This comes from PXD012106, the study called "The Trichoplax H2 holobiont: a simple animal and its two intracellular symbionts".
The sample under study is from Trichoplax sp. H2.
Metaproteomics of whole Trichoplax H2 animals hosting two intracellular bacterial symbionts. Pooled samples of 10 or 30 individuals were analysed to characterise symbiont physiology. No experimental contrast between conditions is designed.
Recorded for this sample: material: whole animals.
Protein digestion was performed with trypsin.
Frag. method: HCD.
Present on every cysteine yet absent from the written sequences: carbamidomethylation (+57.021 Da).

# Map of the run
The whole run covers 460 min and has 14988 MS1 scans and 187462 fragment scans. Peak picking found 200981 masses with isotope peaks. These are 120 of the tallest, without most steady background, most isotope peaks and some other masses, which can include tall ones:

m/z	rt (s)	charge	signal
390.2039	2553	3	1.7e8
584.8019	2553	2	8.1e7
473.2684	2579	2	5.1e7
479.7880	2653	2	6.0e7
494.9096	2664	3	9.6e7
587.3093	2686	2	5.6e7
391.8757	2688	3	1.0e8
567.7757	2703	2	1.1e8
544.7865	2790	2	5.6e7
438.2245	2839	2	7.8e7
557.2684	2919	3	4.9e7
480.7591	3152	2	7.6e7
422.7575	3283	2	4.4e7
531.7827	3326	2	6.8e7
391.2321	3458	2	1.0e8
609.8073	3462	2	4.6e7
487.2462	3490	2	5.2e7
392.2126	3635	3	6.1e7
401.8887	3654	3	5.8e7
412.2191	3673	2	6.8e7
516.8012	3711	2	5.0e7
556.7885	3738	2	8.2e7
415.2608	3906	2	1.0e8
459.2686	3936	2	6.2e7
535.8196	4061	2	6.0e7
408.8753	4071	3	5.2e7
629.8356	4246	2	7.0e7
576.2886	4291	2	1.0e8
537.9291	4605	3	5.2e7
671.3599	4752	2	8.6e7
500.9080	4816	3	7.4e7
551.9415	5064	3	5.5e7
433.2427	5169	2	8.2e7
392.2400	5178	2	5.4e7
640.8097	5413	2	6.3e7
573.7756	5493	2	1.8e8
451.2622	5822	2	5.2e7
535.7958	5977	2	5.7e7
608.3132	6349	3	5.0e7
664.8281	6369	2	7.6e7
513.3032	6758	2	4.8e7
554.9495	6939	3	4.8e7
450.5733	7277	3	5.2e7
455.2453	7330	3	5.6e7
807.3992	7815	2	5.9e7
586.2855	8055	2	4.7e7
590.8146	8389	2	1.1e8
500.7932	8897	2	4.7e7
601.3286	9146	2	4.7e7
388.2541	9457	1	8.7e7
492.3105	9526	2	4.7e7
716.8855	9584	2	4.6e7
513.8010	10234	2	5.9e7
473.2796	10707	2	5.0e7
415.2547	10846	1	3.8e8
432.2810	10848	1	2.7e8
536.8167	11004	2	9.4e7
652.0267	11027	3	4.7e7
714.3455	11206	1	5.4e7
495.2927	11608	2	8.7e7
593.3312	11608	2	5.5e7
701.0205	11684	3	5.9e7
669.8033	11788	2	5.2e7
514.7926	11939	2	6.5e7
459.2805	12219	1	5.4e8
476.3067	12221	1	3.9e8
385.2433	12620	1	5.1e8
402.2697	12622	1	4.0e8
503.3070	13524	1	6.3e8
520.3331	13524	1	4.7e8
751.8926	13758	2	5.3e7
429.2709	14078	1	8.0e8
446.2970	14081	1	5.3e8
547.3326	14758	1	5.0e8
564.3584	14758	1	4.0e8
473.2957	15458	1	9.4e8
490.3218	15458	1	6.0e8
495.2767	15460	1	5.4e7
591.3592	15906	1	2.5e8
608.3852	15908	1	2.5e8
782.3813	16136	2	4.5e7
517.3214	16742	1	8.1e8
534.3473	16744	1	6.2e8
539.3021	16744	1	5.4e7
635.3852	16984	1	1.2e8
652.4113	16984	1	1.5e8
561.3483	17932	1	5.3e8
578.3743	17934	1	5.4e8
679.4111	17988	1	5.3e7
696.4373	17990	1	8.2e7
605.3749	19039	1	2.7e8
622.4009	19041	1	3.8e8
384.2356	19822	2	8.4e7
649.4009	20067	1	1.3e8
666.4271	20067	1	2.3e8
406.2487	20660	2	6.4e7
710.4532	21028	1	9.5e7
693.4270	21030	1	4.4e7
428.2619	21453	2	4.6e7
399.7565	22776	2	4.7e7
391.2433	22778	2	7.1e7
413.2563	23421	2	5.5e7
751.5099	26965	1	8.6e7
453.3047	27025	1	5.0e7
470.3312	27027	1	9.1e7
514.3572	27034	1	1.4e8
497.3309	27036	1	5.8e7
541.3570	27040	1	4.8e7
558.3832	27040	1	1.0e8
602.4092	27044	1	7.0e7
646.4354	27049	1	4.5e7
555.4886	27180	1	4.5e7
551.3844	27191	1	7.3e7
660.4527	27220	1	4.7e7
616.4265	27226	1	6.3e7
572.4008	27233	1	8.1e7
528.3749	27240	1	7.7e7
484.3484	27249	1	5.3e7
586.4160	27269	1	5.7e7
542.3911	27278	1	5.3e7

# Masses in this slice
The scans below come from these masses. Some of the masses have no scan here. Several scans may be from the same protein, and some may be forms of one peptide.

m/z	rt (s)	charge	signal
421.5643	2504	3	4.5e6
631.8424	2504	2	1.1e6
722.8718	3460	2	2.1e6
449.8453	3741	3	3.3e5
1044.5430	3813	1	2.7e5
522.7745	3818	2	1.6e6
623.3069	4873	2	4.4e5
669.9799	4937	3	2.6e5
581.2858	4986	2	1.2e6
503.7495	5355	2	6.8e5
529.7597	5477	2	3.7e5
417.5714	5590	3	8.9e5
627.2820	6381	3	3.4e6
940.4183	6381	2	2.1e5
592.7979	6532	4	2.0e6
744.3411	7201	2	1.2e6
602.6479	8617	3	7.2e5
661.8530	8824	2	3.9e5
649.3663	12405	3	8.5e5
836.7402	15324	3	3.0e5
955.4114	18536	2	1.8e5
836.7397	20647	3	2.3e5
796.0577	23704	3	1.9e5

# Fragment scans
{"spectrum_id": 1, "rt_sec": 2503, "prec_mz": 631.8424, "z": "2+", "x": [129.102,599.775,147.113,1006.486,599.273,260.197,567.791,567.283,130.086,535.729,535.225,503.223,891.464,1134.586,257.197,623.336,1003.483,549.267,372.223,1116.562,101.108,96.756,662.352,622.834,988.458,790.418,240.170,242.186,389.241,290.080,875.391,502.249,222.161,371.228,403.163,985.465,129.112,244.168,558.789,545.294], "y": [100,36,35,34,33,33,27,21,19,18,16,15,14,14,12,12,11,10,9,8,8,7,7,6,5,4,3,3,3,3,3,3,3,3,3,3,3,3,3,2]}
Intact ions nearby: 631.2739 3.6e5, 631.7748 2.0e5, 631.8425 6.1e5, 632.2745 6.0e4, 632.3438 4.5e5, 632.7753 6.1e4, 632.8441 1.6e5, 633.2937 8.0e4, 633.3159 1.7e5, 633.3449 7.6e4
Peptide call: KKDTQICELK
Confidence in the match: very strong
Protein: Mesencephalic astrocyte-derived neurotrophic factor homolog (TRIADDRAFT_37028, B3RIB4, Trichoplax adhaerens)
Annotated peaks: 129.102 = y1-H2O; 147.113 = y1; 1006.486 = y8; 260.197 = y2; 567.791 = y9++; 130.086 = y1-NH3; 891.464 = y7; 1134.586 = y9; 257.197 = b2; 623.336 = parent-NH3++; 1003.483 = b8; 549.267 = y4; 372.223 = b3; 1116.562 = b9; 101.108 = a1; 662.352 = y5; 622.834 = parent-H2O++; 988.458 = y8-H2O; 790.418 = y6; 240.170 = b2-NH3; 242.186 = y2-H2O; 389.241 = y3; 290.080 = int. CE; 502.249 = b8++; 371.228 = y3-H2O; 403.163 = int. ICE; 985.465 = b8-H2O; 558.789 = b9++

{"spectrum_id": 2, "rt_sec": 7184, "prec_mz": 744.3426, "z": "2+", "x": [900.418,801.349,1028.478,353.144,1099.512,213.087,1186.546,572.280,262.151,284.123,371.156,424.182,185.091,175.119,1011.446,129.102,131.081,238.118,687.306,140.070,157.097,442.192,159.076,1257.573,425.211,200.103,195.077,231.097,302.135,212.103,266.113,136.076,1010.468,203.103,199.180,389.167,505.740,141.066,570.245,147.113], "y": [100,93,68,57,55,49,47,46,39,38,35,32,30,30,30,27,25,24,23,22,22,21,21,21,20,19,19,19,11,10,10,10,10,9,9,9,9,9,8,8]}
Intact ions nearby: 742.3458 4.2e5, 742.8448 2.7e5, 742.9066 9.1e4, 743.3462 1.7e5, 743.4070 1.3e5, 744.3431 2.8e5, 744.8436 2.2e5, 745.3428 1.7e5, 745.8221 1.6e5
Peptide call: ETASAQVNDFYSR
Confidence in the match: very strong
Protein: Secretory carrier-associated membrane protein (TRIADDRAFT_54284, B3RRL4, Trichoplax adhaerens)
Annotated peaks: 900.418 = y7; 801.349 = y6; 1028.478 = y8; 1099.512 = y9; 213.087 = b2-H2O; 1186.546 = y10; 572.280 = y4; 262.151 = y2; 284.123 = b3-H2O; 371.156 = b4-H2O; 175.119 = y1; 1011.446 = y8-NH3; 131.081 = int. AS-CO; 687.306 = y5; 442.192 = b5-H2O; 159.076 = int. AS; 1257.573 = y11; 425.211 = y3; 200.103 = int. AQ; 231.097 = b2; 302.135 = b3; 136.076 = Y immonium; 1010.468 = y8-H2O; 203.103 = a2; 389.167 = b4; 505.740 = y8-H2O++; 141.066 = int. AS-H2O; 570.245 = b6-H2O

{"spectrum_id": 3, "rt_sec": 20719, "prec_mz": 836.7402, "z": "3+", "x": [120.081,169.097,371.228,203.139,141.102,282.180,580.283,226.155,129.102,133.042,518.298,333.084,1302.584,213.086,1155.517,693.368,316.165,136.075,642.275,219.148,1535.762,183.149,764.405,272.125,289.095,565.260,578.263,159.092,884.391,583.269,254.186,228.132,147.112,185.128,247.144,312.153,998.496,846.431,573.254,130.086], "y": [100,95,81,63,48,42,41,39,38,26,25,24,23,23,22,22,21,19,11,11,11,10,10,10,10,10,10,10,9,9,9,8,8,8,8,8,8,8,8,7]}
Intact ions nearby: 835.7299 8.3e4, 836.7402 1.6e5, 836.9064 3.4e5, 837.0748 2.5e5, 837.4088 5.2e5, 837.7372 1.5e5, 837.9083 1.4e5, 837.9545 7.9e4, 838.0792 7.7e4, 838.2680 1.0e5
Peptide call: DGCQVTSPKPISTNWDIAEYVK
Confidence in the match: weak
Protein: Proteasome subunit beta (TRIADDRAFT_23895, B3RTI1, Trichoplax adhaerens), if the peptide is right
Annotated peaks: 129.102 = y1-H2O; 133.042 = C(cam) immonium; 333.084 = b3; 136.075 = Y immonium; 1535.762 = y13; 159.092 = W immonium; 147.112 = y1; 130.086 = y1-NH3
Likely also present: EAAPDVSNELEFPALA, charge 2, m/z 836.91; its peaks: 203.139 = y2; 272.125 = b3; 371.228 = y4; 518.298 = y5; 583.269 = b6; 1155.517 = b11; 1302.584 = b12

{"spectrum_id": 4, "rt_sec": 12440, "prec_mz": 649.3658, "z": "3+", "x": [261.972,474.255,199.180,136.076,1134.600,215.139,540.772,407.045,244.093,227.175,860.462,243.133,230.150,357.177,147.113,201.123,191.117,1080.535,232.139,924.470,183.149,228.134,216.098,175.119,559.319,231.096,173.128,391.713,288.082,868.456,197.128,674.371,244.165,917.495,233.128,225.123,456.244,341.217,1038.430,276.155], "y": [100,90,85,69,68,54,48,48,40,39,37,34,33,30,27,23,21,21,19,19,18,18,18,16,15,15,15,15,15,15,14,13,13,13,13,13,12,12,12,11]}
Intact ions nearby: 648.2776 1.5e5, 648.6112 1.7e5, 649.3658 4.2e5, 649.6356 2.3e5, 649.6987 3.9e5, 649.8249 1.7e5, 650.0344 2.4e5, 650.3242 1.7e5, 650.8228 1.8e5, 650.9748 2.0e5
Peptide call: ILNEITKPISYSIPTEK
Confidence in the match: very strong
Protein: Mesencephalic astrocyte-derived neurotrophic factor homolog (TRIADDRAFT_37028, B3RIB4, Trichoplax adhaerens)
Annotated peaks: 474.255 = y4; 199.180 = a2; 136.076 = Y immonium; 1134.600 = y10; 215.139 = int. IT; 244.093 = int. NE; 227.175 = b2; 860.462 = y15++; 243.133 = int. EI; 230.150 = int. TK; 357.177 = int. LNE; 147.113 = y1; 201.123 = int. IS; 924.470 = y8; 228.134 = int. LN; 216.098 = int. NE-CO; 231.096 = int. TE; 173.128 = int. IS-CO; 197.128 = int. IT-H2O; 674.371 = y6; 225.123 = int. EI-H2O; 456.244 = y4-H2O; 341.217 = b3; 276.155 = y2

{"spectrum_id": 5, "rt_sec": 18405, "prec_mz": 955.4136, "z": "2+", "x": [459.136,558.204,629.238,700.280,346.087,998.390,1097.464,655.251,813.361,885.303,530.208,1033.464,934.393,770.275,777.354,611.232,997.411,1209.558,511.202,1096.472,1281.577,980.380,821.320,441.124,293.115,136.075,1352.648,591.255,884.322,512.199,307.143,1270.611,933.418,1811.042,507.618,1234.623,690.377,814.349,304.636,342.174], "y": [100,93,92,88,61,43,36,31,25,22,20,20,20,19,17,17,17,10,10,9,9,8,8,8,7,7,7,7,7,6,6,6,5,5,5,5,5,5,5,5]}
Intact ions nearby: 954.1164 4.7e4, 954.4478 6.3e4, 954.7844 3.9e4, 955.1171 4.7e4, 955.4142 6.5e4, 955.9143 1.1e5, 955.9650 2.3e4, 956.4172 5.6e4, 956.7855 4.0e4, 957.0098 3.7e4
Peptide call: none found

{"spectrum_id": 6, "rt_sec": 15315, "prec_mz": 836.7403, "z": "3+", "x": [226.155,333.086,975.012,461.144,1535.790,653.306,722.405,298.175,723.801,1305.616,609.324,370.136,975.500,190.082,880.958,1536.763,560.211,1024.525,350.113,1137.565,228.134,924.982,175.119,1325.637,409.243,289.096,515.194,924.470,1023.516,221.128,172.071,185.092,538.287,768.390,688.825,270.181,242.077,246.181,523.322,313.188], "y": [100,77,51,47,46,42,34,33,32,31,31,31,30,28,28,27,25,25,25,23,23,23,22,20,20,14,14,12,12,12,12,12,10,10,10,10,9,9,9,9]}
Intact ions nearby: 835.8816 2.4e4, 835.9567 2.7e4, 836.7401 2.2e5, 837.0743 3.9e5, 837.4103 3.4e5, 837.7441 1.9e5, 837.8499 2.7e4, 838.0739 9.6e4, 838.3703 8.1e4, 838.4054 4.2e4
Peptide call: DGCQVTSPKPISTNWDIAEYVK
Confidence in the match: very strong
Protein: Proteasome subunit beta (TRIADDRAFT_23895, B3RTI1, Trichoplax adhaerens)
Annotated peaks: 226.155 = int. PK; 333.086 = b3; 975.012 = y17++; 461.144 = b4; 1535.790 = y13; 722.405 = y6; 298.175 = int. PIS; 609.324 = y5; 880.958 = y15++; 560.211 = b5; 1024.525 = y18++; 1137.565 = y9; 228.134 = int. QV; 1325.637 = y11; 409.243 = y3; 289.096 = int. CQ; 924.470 = y16++; 1023.516 = y8; 185.092 = int. SP; 538.287 = y4; 768.390 = y13++; 246.181 = y2; 523.322 = int. PKPIS; 313.188 = int. SPK

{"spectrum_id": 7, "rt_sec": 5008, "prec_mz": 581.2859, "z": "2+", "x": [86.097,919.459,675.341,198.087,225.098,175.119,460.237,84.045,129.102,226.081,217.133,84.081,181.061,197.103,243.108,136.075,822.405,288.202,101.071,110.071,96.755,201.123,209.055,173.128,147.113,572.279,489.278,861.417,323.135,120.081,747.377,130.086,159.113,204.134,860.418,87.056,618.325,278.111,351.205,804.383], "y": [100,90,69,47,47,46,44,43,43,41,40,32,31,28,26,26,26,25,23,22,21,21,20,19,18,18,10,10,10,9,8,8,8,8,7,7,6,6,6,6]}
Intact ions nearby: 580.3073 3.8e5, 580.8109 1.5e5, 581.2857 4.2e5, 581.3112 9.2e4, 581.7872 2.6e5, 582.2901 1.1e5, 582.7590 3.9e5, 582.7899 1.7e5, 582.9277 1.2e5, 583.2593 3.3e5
Peptide call: QNPFGENTVR
Confidence in the match: very strong
Protein: Secretory carrier-associated membrane protein (TRIADDRAFT_54284, B3RRL4, Trichoplax adhaerens)
Annotated peaks: 919.459 = y8; 675.341 = y6; 225.098 = b2-H2O; 175.119 = y1; 460.237 = y8++; 84.045 = E-H2O immonium; 226.081 = b2-NH3; 243.108 = b2; 822.405 = y7; 101.071 = a1; 201.123 = int. TV; 173.128 = int. TV-CO; 572.279 = parent-H2O++; 489.278 = y4; 323.135 = b3-NH3; 120.081 = F immonium; 87.056 = N immonium; 618.325 = y5

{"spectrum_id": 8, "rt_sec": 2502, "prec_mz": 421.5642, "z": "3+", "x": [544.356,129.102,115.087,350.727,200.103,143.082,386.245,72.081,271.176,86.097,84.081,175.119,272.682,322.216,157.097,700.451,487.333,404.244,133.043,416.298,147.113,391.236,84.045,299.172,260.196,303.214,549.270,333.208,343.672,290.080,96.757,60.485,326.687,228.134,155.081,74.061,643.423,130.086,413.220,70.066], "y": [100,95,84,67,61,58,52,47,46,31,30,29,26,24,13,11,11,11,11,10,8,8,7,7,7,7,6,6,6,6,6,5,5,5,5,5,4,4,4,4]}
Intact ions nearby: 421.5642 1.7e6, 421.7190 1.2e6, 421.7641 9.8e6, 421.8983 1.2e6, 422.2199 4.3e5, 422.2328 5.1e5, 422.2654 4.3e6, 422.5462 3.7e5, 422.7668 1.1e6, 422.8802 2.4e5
The same neutral mass as scan 1, in a different charge state and at about the same time. Recurring here: scan 1's y1, y2 and y4.
Peptide call: KKDTQICELK
Confidence in the match: strong
Protein: Mesencephalic astrocyte-derived neurotrophic factor homolog (TRIADDRAFT_37028, B3RIB4, Trichoplax adhaerens)
Annotated peaks: 129.102 = b2++; 86.097 = L/I immonium; 84.081 = K-NH3 immonium; 133.043 = C(cam) immonium; 147.113 = y1; 84.045 = E-H2O immonium; 260.196 = y2; 549.270 = y4; 228.134 = b4-H2O++; 74.061 = y1++; 130.086 = y1-NH3
Likely also present: AAGVGAIKR, charge 2, m/z 421.76; its peaks: 143.082 = b2; 175.119 = y1; 200.103 = b3; 299.172 = b4; 303.214 = y2; 416.298 = y3; 487.333 = y4; 544.356 = y5; 643.423 = y6; 700.451 = y7

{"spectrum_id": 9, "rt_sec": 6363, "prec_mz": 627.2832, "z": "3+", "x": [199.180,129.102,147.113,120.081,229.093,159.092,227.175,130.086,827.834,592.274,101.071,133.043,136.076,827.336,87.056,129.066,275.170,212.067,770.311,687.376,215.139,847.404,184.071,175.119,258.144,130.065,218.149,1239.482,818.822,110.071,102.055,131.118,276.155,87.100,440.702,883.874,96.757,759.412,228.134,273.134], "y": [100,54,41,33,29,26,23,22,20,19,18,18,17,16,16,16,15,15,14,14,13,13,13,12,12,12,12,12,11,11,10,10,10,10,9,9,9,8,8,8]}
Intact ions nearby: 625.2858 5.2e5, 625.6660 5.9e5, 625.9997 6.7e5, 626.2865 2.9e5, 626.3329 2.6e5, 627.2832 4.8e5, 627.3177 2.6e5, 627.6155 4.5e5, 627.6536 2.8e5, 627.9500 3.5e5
Peptide call: ILNNWDEDCKGCVEK
Confidence in the match: very strong
Protein: Mesencephalic astrocyte-derived neurotrophic factor homolog (TRIADDRAFT_37028, B3RIB4, Trichoplax adhaerens)
Annotated peaks: 199.180 = a2; 129.102 = y1-H2O; 147.113 = y1; 229.093 = int. NN; 159.092 = W immonium; 227.175 = b2; 130.086 = y1-NH3; 827.834 = y13++ isotope; 592.274 = y5; 133.043 = C(cam) immonium; 827.336 = y13++; 87.056 = N immonium; 770.311 = y12++; 258.144 = y2-H2O; 1239.482 = y10; 818.822 = y13-NH3++; 102.055 = E immonium; 276.155 = y2; 440.702 = y7++; 883.874 = y14++; 228.134 = int. LN

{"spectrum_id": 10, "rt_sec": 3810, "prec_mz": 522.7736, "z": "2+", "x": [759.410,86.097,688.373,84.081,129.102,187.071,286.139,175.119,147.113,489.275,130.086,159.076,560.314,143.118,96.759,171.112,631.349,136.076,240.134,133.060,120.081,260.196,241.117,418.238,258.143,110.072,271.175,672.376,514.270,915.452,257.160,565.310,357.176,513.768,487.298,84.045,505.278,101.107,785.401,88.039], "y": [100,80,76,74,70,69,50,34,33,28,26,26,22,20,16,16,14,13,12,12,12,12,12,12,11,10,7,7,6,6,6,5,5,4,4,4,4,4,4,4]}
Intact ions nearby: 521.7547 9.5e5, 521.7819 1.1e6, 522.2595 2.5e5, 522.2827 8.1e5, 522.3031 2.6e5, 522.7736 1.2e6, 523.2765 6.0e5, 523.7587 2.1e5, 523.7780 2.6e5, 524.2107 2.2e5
Peptide call: DAVAGAAATAAR
Confidence in the match: very strong
Protein: Secretory carrier-associated membrane protein (TRIADDRAFT_54284, B3RRL4, Trichoplax adhaerens)
Annotated peaks: 759.410 = y9; 688.373 = y8; 187.071 = b2; 286.139 = b3; 175.119 = y1; 489.275 = y5; 159.076 = a2; 560.314 = y6; 143.118 = int. AV-CO; 171.112 = int. AV; 631.349 = y7; 418.238 = y4; 258.143 = a3; 357.176 = b4; 513.768 = parent-H2O++; 88.039 = a1

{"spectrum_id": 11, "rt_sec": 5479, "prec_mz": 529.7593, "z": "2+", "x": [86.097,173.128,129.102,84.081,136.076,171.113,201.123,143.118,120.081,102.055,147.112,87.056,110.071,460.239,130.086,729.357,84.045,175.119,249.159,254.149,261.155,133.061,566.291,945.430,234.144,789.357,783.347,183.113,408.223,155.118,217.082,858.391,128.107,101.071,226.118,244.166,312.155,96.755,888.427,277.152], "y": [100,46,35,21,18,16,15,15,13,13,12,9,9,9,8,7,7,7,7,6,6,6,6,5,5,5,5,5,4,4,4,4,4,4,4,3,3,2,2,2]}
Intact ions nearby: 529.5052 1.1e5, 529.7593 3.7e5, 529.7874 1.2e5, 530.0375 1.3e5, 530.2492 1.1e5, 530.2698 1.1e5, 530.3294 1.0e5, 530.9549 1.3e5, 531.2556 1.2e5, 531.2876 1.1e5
Peptide call: LSEYSAFNK
Confidence in the match: very strong
Protein: BOS complex subunit TMEM147 (TRIADDRAFT_61929, B3SCC8, Trichoplax adhaerens)
Annotated peaks: 86.097 = L/I immonium; 173.128 = a2; 129.102 = y1-H2O; 84.081 = K-NH3 immonium; 136.076 = Y immonium; 201.123 = b2; 120.081 = F immonium; 102.055 = E immonium; 147.112 = y1; 87.056 = N immonium; 130.086 = y1-NH3; 729.357 = y6; 84.045 = E-H2O immonium; 261.155 = y2; 566.291 = y5; 945.430 = y8; 183.113 = b2-H2O; 408.223 = y3; 217.082 = int. SE; 858.391 = y7; 312.155 = b3-H2O

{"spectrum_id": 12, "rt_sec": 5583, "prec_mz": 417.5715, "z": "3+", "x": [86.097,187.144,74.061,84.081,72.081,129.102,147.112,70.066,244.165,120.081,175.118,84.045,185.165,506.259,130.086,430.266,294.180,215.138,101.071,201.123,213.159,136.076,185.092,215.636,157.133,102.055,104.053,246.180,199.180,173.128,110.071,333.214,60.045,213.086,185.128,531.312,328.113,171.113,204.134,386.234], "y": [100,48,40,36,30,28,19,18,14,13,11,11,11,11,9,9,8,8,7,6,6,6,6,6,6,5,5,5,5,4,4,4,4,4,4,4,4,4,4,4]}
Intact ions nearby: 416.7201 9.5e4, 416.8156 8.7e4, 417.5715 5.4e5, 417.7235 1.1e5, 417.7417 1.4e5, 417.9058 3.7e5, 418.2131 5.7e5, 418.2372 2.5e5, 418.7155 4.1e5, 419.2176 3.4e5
Peptide call: KFTETLTPSVK
Confidence in the match: very strong
Protein: Mesencephalic astrocyte-derived neurotrophic factor homolog (TRIADDRAFT_37028, B3RIB4, Trichoplax adhaerens)
Annotated peaks: 86.097 = L/I immonium; 187.144 = int. TL-CO; 74.061 = y1++; 84.081 = K-NH3 immonium; 72.081 = V immonium; 129.102 = y1-H2O; 147.112 = y1; 70.066 = P immonium; 120.081 = F immonium; 84.045 = E-H2O immonium; 506.259 = b4; 130.086 = y1-NH3; 430.266 = y4; 215.138 = int. TL; 185.092 = int. PS; 215.636 = y4++; 102.055 = E immonium; 246.180 = y2; 333.214 = y3; 60.045 = S immonium; 531.312 = y5

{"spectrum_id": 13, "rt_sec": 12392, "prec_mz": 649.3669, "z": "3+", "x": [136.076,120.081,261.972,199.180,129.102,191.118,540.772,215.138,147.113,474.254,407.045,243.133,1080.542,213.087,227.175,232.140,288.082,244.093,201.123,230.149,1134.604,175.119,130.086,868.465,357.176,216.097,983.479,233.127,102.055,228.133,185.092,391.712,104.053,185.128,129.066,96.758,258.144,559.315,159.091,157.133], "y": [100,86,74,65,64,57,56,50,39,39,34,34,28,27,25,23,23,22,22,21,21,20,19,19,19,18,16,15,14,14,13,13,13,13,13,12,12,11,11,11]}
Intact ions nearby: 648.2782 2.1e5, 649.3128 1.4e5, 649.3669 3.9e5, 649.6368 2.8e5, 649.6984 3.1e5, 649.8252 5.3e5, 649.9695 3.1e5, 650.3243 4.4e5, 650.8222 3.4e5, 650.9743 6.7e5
The same precursor as scan 4. The peaks in common include that scan's b2, y1, y4 and y10.
Peptide call: ILNEITKPISYSIPTEK
Confidence in the match: strong
Protein: Mesencephalic astrocyte-derived neurotrophic factor homolog (TRIADDRAFT_37028, B3RIB4, Trichoplax adhaerens)
Annotated peaks: 136.076 = Y immonium; 199.180 = a2; 129.102 = y1-H2O; 147.113 = y1; 474.254 = y4; 227.175 = b2; 1134.604 = y10; 130.086 = y1-NH3; 357.176 = int. LNE; 102.055 = E immonium; 258.144 = y2-H2O

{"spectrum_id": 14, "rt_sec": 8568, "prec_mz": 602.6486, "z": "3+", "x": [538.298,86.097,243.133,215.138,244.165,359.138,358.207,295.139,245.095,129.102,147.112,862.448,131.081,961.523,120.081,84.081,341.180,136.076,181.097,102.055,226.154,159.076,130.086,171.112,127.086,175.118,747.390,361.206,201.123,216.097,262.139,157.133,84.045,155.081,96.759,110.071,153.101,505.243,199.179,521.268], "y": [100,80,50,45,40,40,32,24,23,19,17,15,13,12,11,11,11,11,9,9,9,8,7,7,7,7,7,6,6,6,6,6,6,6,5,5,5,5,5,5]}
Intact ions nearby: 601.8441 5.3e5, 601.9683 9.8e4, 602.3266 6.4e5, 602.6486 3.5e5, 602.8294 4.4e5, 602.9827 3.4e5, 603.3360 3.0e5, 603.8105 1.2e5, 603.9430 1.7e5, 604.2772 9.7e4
Peptide call: SAGPADGARPNNFPPLPK
Confidence in the match: strong
Protein: Secretory carrier-associated membrane protein (TRIADDRAFT_54284, B3RRL4, Trichoplax adhaerens)
Annotated peaks: 86.097 = L/I immonium; 244.165 = y2; 295.139 = b4-H2O; 129.102 = y1-H2O; 147.112 = y1; 131.081 = a2; 120.081 = F immonium; 84.081 = K-NH3 immonium; 226.154 = y2-H2O; 159.076 = b2; 130.086 = y1-NH3; 747.390 = y14++; 216.097 = b3

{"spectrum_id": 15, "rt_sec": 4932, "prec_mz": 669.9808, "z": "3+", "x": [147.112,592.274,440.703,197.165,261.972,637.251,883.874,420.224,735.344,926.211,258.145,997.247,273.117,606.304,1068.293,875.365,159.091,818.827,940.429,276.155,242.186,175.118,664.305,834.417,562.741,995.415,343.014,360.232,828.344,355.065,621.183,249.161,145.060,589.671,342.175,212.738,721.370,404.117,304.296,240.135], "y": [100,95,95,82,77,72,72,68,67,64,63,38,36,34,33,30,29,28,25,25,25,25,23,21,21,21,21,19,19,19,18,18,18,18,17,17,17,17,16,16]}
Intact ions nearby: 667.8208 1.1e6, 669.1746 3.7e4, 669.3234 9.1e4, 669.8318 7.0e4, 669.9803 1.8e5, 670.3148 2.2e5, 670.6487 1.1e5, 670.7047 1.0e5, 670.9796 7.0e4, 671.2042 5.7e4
Compared with scan 9, the neutral mass is about 128.09 Da heavier. Recurring here: that scan's y1, y2, y5, y7++ and y14++.
Peptide call: KILNNWDEDCKGCVEK
Confidence in the match: very strong
Protein: Mesencephalic astrocyte-derived neurotrophic factor homolog (TRIADDRAFT_37028, B3RIB4, Trichoplax adhaerens)
Annotated peaks: 147.112 = y1; 592.274 = y5; 440.703 = y7++; 883.874 = y14++; 258.145 = y2-H2O; 875.365 = y14-NH3++; 159.091 = W immonium; 818.827 = y13-NH3++; 276.155 = y2; 242.186 = b2; 664.305 = parent-NH3+++; 562.741 = y9++; 342.175 = int. LNN

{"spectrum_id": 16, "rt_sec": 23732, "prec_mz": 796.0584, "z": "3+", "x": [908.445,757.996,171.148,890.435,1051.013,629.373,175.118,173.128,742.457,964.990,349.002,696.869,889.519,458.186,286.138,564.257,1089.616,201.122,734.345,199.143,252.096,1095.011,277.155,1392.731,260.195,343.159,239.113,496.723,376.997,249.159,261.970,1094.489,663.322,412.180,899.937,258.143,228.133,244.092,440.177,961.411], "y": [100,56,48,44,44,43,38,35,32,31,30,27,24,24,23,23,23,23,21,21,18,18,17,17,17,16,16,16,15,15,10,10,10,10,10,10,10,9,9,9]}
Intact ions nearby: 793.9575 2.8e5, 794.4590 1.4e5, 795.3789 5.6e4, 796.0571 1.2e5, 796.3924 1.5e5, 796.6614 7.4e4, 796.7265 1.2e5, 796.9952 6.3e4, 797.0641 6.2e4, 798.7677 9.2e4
Peptide call: DGLGDIPNREDDEAFLNQVLR
Confidence in the match: strong
Protein: Inosine/uridine-preferring nucleoside hydrolase domain-containing protein (TRIADDRAFT_28800, B3S4I6, Trichoplax adhaerens)
Annotated peaks: 908.445 = y15++; 1051.013 = y18++; 629.373 = y5; 175.118 = y1; 742.457 = y6; 964.990 = y16++; 889.519 = y7; 458.186 = b5; 286.138 = b3; 343.159 = b4; 899.937 = y15-NH3++; 258.143 = a3; 228.133 = int. LN; 440.177 = b5-H2O

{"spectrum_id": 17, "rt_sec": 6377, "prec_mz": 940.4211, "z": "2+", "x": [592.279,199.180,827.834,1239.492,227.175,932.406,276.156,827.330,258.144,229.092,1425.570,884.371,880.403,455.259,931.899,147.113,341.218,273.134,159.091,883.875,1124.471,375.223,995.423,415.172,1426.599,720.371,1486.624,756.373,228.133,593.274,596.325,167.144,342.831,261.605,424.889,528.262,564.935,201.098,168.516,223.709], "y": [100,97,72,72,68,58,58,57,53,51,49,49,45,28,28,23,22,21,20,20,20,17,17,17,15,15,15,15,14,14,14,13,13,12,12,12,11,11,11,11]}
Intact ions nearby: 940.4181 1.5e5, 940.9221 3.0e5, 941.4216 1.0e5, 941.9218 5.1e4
The same neutral mass as scan 9, at another charge and at about the same time. Recurring here: scan 9's b2, y1, y2, y5, y10, y13++ and y14++.
Peptide call: ILNNWDEDCKGCVEK
Confidence in the match: very strong
Protein: Mesencephalic astrocyte-derived neurotrophic factor homolog (TRIADDRAFT_37028, B3RIB4, Trichoplax adhaerens)
Annotated peaks: 592.279 = y5; 199.180 = a2; 827.834 = y13++ isotope; 1239.492 = y10; 227.175 = b2; 932.406 = parent-NH3++ isotope; 276.156 = y2; 827.330 = y13++; 258.144 = y2-H2O; 229.092 = int. NN; 1425.570 = y11; 880.403 = y7; 455.259 = b4; 931.899 = parent-NH3++; 147.113 = y1; 341.218 = b3; 159.091 = W immonium; 883.875 = y14++; 1124.471 = y9; 375.223 = y3; 995.423 = y8; 415.172 = int. NNW; 720.371 = y6; 756.373 = b6; 228.133 = int. LN; 201.098 = int. NN-CO

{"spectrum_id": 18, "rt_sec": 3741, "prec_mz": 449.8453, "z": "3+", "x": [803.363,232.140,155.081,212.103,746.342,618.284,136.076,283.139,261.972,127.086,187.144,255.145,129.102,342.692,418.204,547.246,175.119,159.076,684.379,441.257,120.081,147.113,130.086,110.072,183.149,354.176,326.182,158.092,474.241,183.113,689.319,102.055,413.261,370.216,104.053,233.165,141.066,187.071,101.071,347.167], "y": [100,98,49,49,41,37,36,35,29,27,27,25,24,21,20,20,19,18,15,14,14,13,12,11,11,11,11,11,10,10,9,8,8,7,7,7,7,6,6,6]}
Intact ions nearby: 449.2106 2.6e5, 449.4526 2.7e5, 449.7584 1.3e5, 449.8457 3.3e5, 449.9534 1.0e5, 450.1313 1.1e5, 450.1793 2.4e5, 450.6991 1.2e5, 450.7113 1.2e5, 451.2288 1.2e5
Peptide call: DAEDAMDCVHGK
Confidence in the match: weak
Protein: Serine/arginine-rich splicing factor 2 (TRIADDRAFT_17694, B3RPY7, Trichoplax adhaerens), if the peptide is right
Annotated peaks: 129.102 = y1-H2O; 159.076 = a2; 147.113 = y1; 130.086 = y1-NH3; 110.072 = H immonium; 102.055 = E immonium; 104.053 = M immonium; 187.071 = b2

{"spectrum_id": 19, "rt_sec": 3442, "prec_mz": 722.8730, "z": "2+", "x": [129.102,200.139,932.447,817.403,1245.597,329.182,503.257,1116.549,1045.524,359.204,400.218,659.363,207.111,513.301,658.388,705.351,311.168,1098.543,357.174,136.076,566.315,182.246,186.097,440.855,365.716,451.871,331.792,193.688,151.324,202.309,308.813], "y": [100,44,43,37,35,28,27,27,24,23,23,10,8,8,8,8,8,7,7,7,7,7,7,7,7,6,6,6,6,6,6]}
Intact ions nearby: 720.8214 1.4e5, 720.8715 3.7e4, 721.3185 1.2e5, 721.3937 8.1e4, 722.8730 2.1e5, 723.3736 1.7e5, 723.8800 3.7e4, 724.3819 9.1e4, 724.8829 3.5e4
Peptide call: AKEAIDNSIGSPSR
Confidence in the match: very strong
Protein: Outer dynein arm-docking complex subunit 4 (TRIADDRAFT_30804, B3S849, Trichoplax adhaerens)
Annotated peaks: 200.139 = b2; 932.447 = y9; 817.403 = y8; 1245.597 = y12; 329.182 = b3; 503.257 = y5; 1116.549 = y11; 1045.524 = y10; 359.204 = y3; 400.218 = b4; 513.301 = b5; 311.168 = b3-H2O; 1098.543 = y11-H2O

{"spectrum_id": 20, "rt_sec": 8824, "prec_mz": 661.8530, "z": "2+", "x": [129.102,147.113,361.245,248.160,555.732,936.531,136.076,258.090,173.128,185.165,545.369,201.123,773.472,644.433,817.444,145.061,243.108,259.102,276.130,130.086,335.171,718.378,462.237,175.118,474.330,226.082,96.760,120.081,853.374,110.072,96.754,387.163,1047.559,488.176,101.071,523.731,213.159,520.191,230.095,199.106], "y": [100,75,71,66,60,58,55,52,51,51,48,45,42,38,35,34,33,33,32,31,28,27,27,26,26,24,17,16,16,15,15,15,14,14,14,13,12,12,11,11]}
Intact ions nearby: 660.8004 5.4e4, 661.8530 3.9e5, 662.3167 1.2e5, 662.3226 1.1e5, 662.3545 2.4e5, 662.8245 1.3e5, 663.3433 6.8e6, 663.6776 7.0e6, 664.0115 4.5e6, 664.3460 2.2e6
Peptide call: SGNQYEVAIITK
Confidence in the match: very strong
Protein: Proteasome subunit beta (TRIADDRAFT_23895, B3RTI1, Trichoplax adhaerens)
Annotated peaks: 129.102 = y1-H2O; 147.113 = y1; 361.245 = y3; 248.160 = y2; 936.531 = y8; 136.076 = Y immonium; 545.369 = y5; 773.472 = y7; 644.433 = y6; 145.061 = b2; 243.108 = int. NQ; 259.102 = b3; 130.086 = y1-NH3; 474.330 = y4; 387.163 = b4; 1047.559 = y9-NH3; 101.071 = Q immonium

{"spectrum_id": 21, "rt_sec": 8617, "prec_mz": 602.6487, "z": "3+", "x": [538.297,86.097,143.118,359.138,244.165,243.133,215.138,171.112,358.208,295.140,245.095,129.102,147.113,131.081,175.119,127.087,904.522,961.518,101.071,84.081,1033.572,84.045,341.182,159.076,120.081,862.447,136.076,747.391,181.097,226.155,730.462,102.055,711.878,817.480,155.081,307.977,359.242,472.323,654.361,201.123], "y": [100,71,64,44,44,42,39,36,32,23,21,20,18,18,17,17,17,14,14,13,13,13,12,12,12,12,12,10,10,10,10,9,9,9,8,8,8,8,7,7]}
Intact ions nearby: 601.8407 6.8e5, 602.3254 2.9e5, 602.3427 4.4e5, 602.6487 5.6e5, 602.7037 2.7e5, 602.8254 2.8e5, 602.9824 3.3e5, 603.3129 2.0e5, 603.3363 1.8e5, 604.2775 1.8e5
The same precursor as scan 14. The peaks in common include that scan's b2, y1, y2 and y14++.
Peptide call: SAGPADGARPNNFPPLPK
Confidence in the match: strong
Protein: Secretory carrier-associated membrane protein (TRIADDRAFT_54284, B3RRL4, Trichoplax adhaerens)
Annotated peaks: 86.097 = L/I immonium; 244.165 = y2; 295.140 = b4-H2O; 129.102 = y1-H2O; 147.113 = y1; 131.081 = a2; 84.081 = K-NH3 immonium; 159.076 = b2; 120.081 = F immonium; 747.391 = y14++; 226.155 = y2-H2O; 711.878 = y13++; 654.361 = y12++

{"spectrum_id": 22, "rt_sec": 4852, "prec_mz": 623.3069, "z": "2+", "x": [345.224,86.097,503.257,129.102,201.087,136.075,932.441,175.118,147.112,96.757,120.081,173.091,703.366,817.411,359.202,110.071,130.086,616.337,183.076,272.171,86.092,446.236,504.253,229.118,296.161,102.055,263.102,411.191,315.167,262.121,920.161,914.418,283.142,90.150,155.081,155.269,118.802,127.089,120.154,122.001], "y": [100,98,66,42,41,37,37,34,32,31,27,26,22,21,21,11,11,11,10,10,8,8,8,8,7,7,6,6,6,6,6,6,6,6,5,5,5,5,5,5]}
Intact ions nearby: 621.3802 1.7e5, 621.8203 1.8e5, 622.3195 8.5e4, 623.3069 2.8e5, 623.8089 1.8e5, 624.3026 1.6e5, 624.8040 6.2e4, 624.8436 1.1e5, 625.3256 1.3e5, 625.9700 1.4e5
Against scan 19, this peptide measures about 199.13 Da lighter. Shared peaks include that scan's y3, y5, y8 and y9. Moved by the same mass: scan 19's b4 to 201.087 (b2 here).
Peptide call: EAIDNSIGSPSR
Confidence in the match: very strong
Protein: Outer dynein arm-docking complex subunit 4 (TRIADDRAFT_30804, B3S849, Trichoplax adhaerens)
Annotated peaks: 86.097 = L/I immonium; 503.257 = y5; 201.087 = b2; 932.441 = y9; 175.118 = y1; 173.091 = a2; 703.366 = y7; 817.411 = y8; 359.202 = y3; 616.337 = y6; 183.076 = b2-H2O; 446.236 = y4; 229.118 = int. ID; 296.161 = b3-H2O; 102.055 = a1; 411.191 = b4-H2O; 315.167 = int. NSI; 914.418 = y9-H2O

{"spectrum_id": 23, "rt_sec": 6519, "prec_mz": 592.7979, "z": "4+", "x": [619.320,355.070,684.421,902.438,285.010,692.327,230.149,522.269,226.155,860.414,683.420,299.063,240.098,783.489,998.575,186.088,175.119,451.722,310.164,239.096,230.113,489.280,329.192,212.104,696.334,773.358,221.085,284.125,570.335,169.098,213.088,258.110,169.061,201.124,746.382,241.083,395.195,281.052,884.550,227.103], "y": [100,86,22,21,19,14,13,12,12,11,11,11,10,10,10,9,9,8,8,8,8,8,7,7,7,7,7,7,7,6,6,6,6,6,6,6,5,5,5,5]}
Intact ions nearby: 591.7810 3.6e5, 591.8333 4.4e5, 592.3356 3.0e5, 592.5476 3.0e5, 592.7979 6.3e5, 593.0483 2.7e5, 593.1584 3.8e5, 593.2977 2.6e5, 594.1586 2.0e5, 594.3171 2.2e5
Peptide call: QEPKPEPAVMETKPADPPSYR isolated at M+1
Confidence in the match: strong
Protein: Secretory carrier-associated membrane protein (TRIADDRAFT_54284, B3RRL4, Trichoplax adhaerens)
Annotated peaks: 619.320 = y5; 902.438 = y8; 692.327 = b6-NH3; 230.149 = int. TK; 522.269 = y4; 226.155 = int. PK; 860.414 = b8-NH3; 240.098 = b2-H2O; 175.119 = y1; 451.722 = y8++; 310.164 = y5++; 230.113 = a2; 696.334 = y12++; 284.125 = int. PAD; 169.098 = int. PA; 213.088 = int. DP; 258.110 = b2; 241.083 = b2-NH3; 395.195 = b7-NH3++; 227.103 = int. EP

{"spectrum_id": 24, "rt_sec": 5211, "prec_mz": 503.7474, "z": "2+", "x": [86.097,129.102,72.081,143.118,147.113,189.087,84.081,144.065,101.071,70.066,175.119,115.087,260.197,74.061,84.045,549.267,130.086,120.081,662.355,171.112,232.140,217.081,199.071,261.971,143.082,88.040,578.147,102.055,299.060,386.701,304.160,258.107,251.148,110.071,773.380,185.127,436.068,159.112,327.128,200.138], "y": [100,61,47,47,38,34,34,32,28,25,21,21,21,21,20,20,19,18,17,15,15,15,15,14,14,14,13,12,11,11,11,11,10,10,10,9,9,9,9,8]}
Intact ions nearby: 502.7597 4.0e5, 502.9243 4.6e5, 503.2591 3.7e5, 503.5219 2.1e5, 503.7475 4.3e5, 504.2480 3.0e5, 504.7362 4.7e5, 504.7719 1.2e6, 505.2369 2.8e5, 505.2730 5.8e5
Against scan 1, the neutral mass is about 256.19 Da lighter. Shared peaks include that scan's y1, y2, y4 and y5.
Peptide call: DTQICELK
Confidence in the match: very strong
Protein: Mesencephalic astrocyte-derived neurotrophic factor homolog (TRIADDRAFT_37028, B3RIB4, Trichoplax adhaerens)
Annotated peaks: 86.097 = L/I immonium; 129.102 = y1-H2O; 147.113 = y1; 189.087 = a2; 84.081 = K-NH3 immonium; 101.071 = Q immonium; 260.197 = y2; 74.061 = T immonium; 84.045 = E-H2O immonium; 549.267 = y4; 130.086 = y1-NH3; 662.355 = y5; 217.081 = b2; 199.071 = b2-H2O; 88.040 = a1; 102.055 = E immonium; 386.701 = y6-H2O++; 773.380 = y6-NH3; 327.128 = b3-H2O

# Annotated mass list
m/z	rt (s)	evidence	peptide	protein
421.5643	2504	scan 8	KKDTQICELK	Mesencephalic astrocyte-derived neurotrophic factor homolog (B3RIB4)
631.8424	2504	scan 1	KKDTQICELK	Mesencephalic astrocyte-derived neurotrophic factor homolog (B3RIB4)
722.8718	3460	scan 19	AKEAIDNSIGSPSR	Outer dynein arm-docking complex subunit 4 (B3S849)
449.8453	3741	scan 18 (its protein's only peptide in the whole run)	DAEDAMDCVHGK (uncertain)	Serine/arginine-rich splicing factor 2 (B3RPY7), if the peptide is right (rests on one peptide)
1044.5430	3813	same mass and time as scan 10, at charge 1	DAVAGAAATAAR	Secretory carrier-associated membrane protein (B3RRL4)
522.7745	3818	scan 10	DAVAGAAATAAR	Secretory carrier-associated membrane protein (B3RRL4)
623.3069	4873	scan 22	EAIDNSIGSPSR	Outer dynein arm-docking complex subunit 4 (B3S849)
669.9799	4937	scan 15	KILNNWDEDCKGCVEK	Mesencephalic astrocyte-derived neurotrophic factor homolog (B3RIB4)
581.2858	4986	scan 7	QNPFGENTVR	Secretory carrier-associated membrane protein (B3RRL4)
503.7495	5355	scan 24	DTQICELK	Mesencephalic astrocyte-derived neurotrophic factor homolog (B3RIB4)
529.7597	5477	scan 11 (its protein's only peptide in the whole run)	LSEYSAFNK	BOS complex subunit TMEM147 (B3SCC8) (rests on one peptide)
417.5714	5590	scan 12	KFTETLTPSVK	Mesencephalic astrocyte-derived neurotrophic factor homolog (B3RIB4)
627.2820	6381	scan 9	ILNNWDEDCKGCVEK	Mesencephalic astrocyte-derived neurotrophic factor homolog (B3RIB4)
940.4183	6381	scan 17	ILNNWDEDCKGCVEK	Mesencephalic astrocyte-derived neurotrophic factor homolog (B3RIB4)
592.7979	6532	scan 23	QEPKPEPAVMETKPADPPSYR isolated at M+1	Secretory carrier-associated membrane protein (B3RRL4)
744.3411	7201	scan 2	ETASAQVNDFYSR	Secretory carrier-associated membrane protein (B3RRL4)
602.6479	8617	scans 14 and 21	SAGPADGARPNNFPPLPK	Secretory carrier-associated membrane protein (B3RRL4)
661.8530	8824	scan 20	SGNQYEVAIITK	Proteasome subunit beta (B3RTI1)
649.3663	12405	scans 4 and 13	ILNEITKPISYSIPTEK	Mesencephalic astrocyte-derived neurotrophic factor homolog (B3RIB4)
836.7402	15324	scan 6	DGCQVTSPKPISTNWDIAEYVK	Proteasome subunit beta (B3RTI1)
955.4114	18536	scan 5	not assigned	-
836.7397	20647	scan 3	DGCQVTSPKPISTNWDIAEYVK (uncertain)	Proteasome subunit beta (B3RTI1), if the peptide is right
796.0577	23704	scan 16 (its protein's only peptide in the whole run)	DGLGDIPNREDDEAFLNQVLR	Inosine/uridine-preferring nucleoside hydrolase domain-containing protein (B3S4I6) (rests on one peptide)

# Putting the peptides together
- Scans 1, 4, 8, 9, 12, 13, 15, 17 and 24: 6 peptides of Mesencephalic astrocyte-derived neurotrophic factor homolog (TRIADDRAFT_37028, B3RIB4, Trichoplax adhaerens). These scans cover residues 8-18, 56-72, 79-88 and 110-125 of its 142 residues.
- Scans 2, 7, 10, 14, 21 and 23: 5 peptides of Secretory carrier-associated membrane protein (TRIADDRAFT_54284, B3RRL4, Trichoplax adhaerens). These scans cover residues 36-45, 75-108, 129-146 and 317-328 of its 370 residues.
- Scans 6 and 20: 2 peptides of Proteasome subunit beta (TRIADDRAFT_23895, B3RTI1, Trichoplax adhaerens). These scans cover residues 224-257 of its 259 residues. Scan 3 may belong here too.
- Scans 19 and 22: 2 peptides of Outer dynein arm-docking complex subunit 4 (TRIADDRAFT_30804, B3S849, Trichoplax adhaerens). These scans cover residues 131-144 of its 589 residues.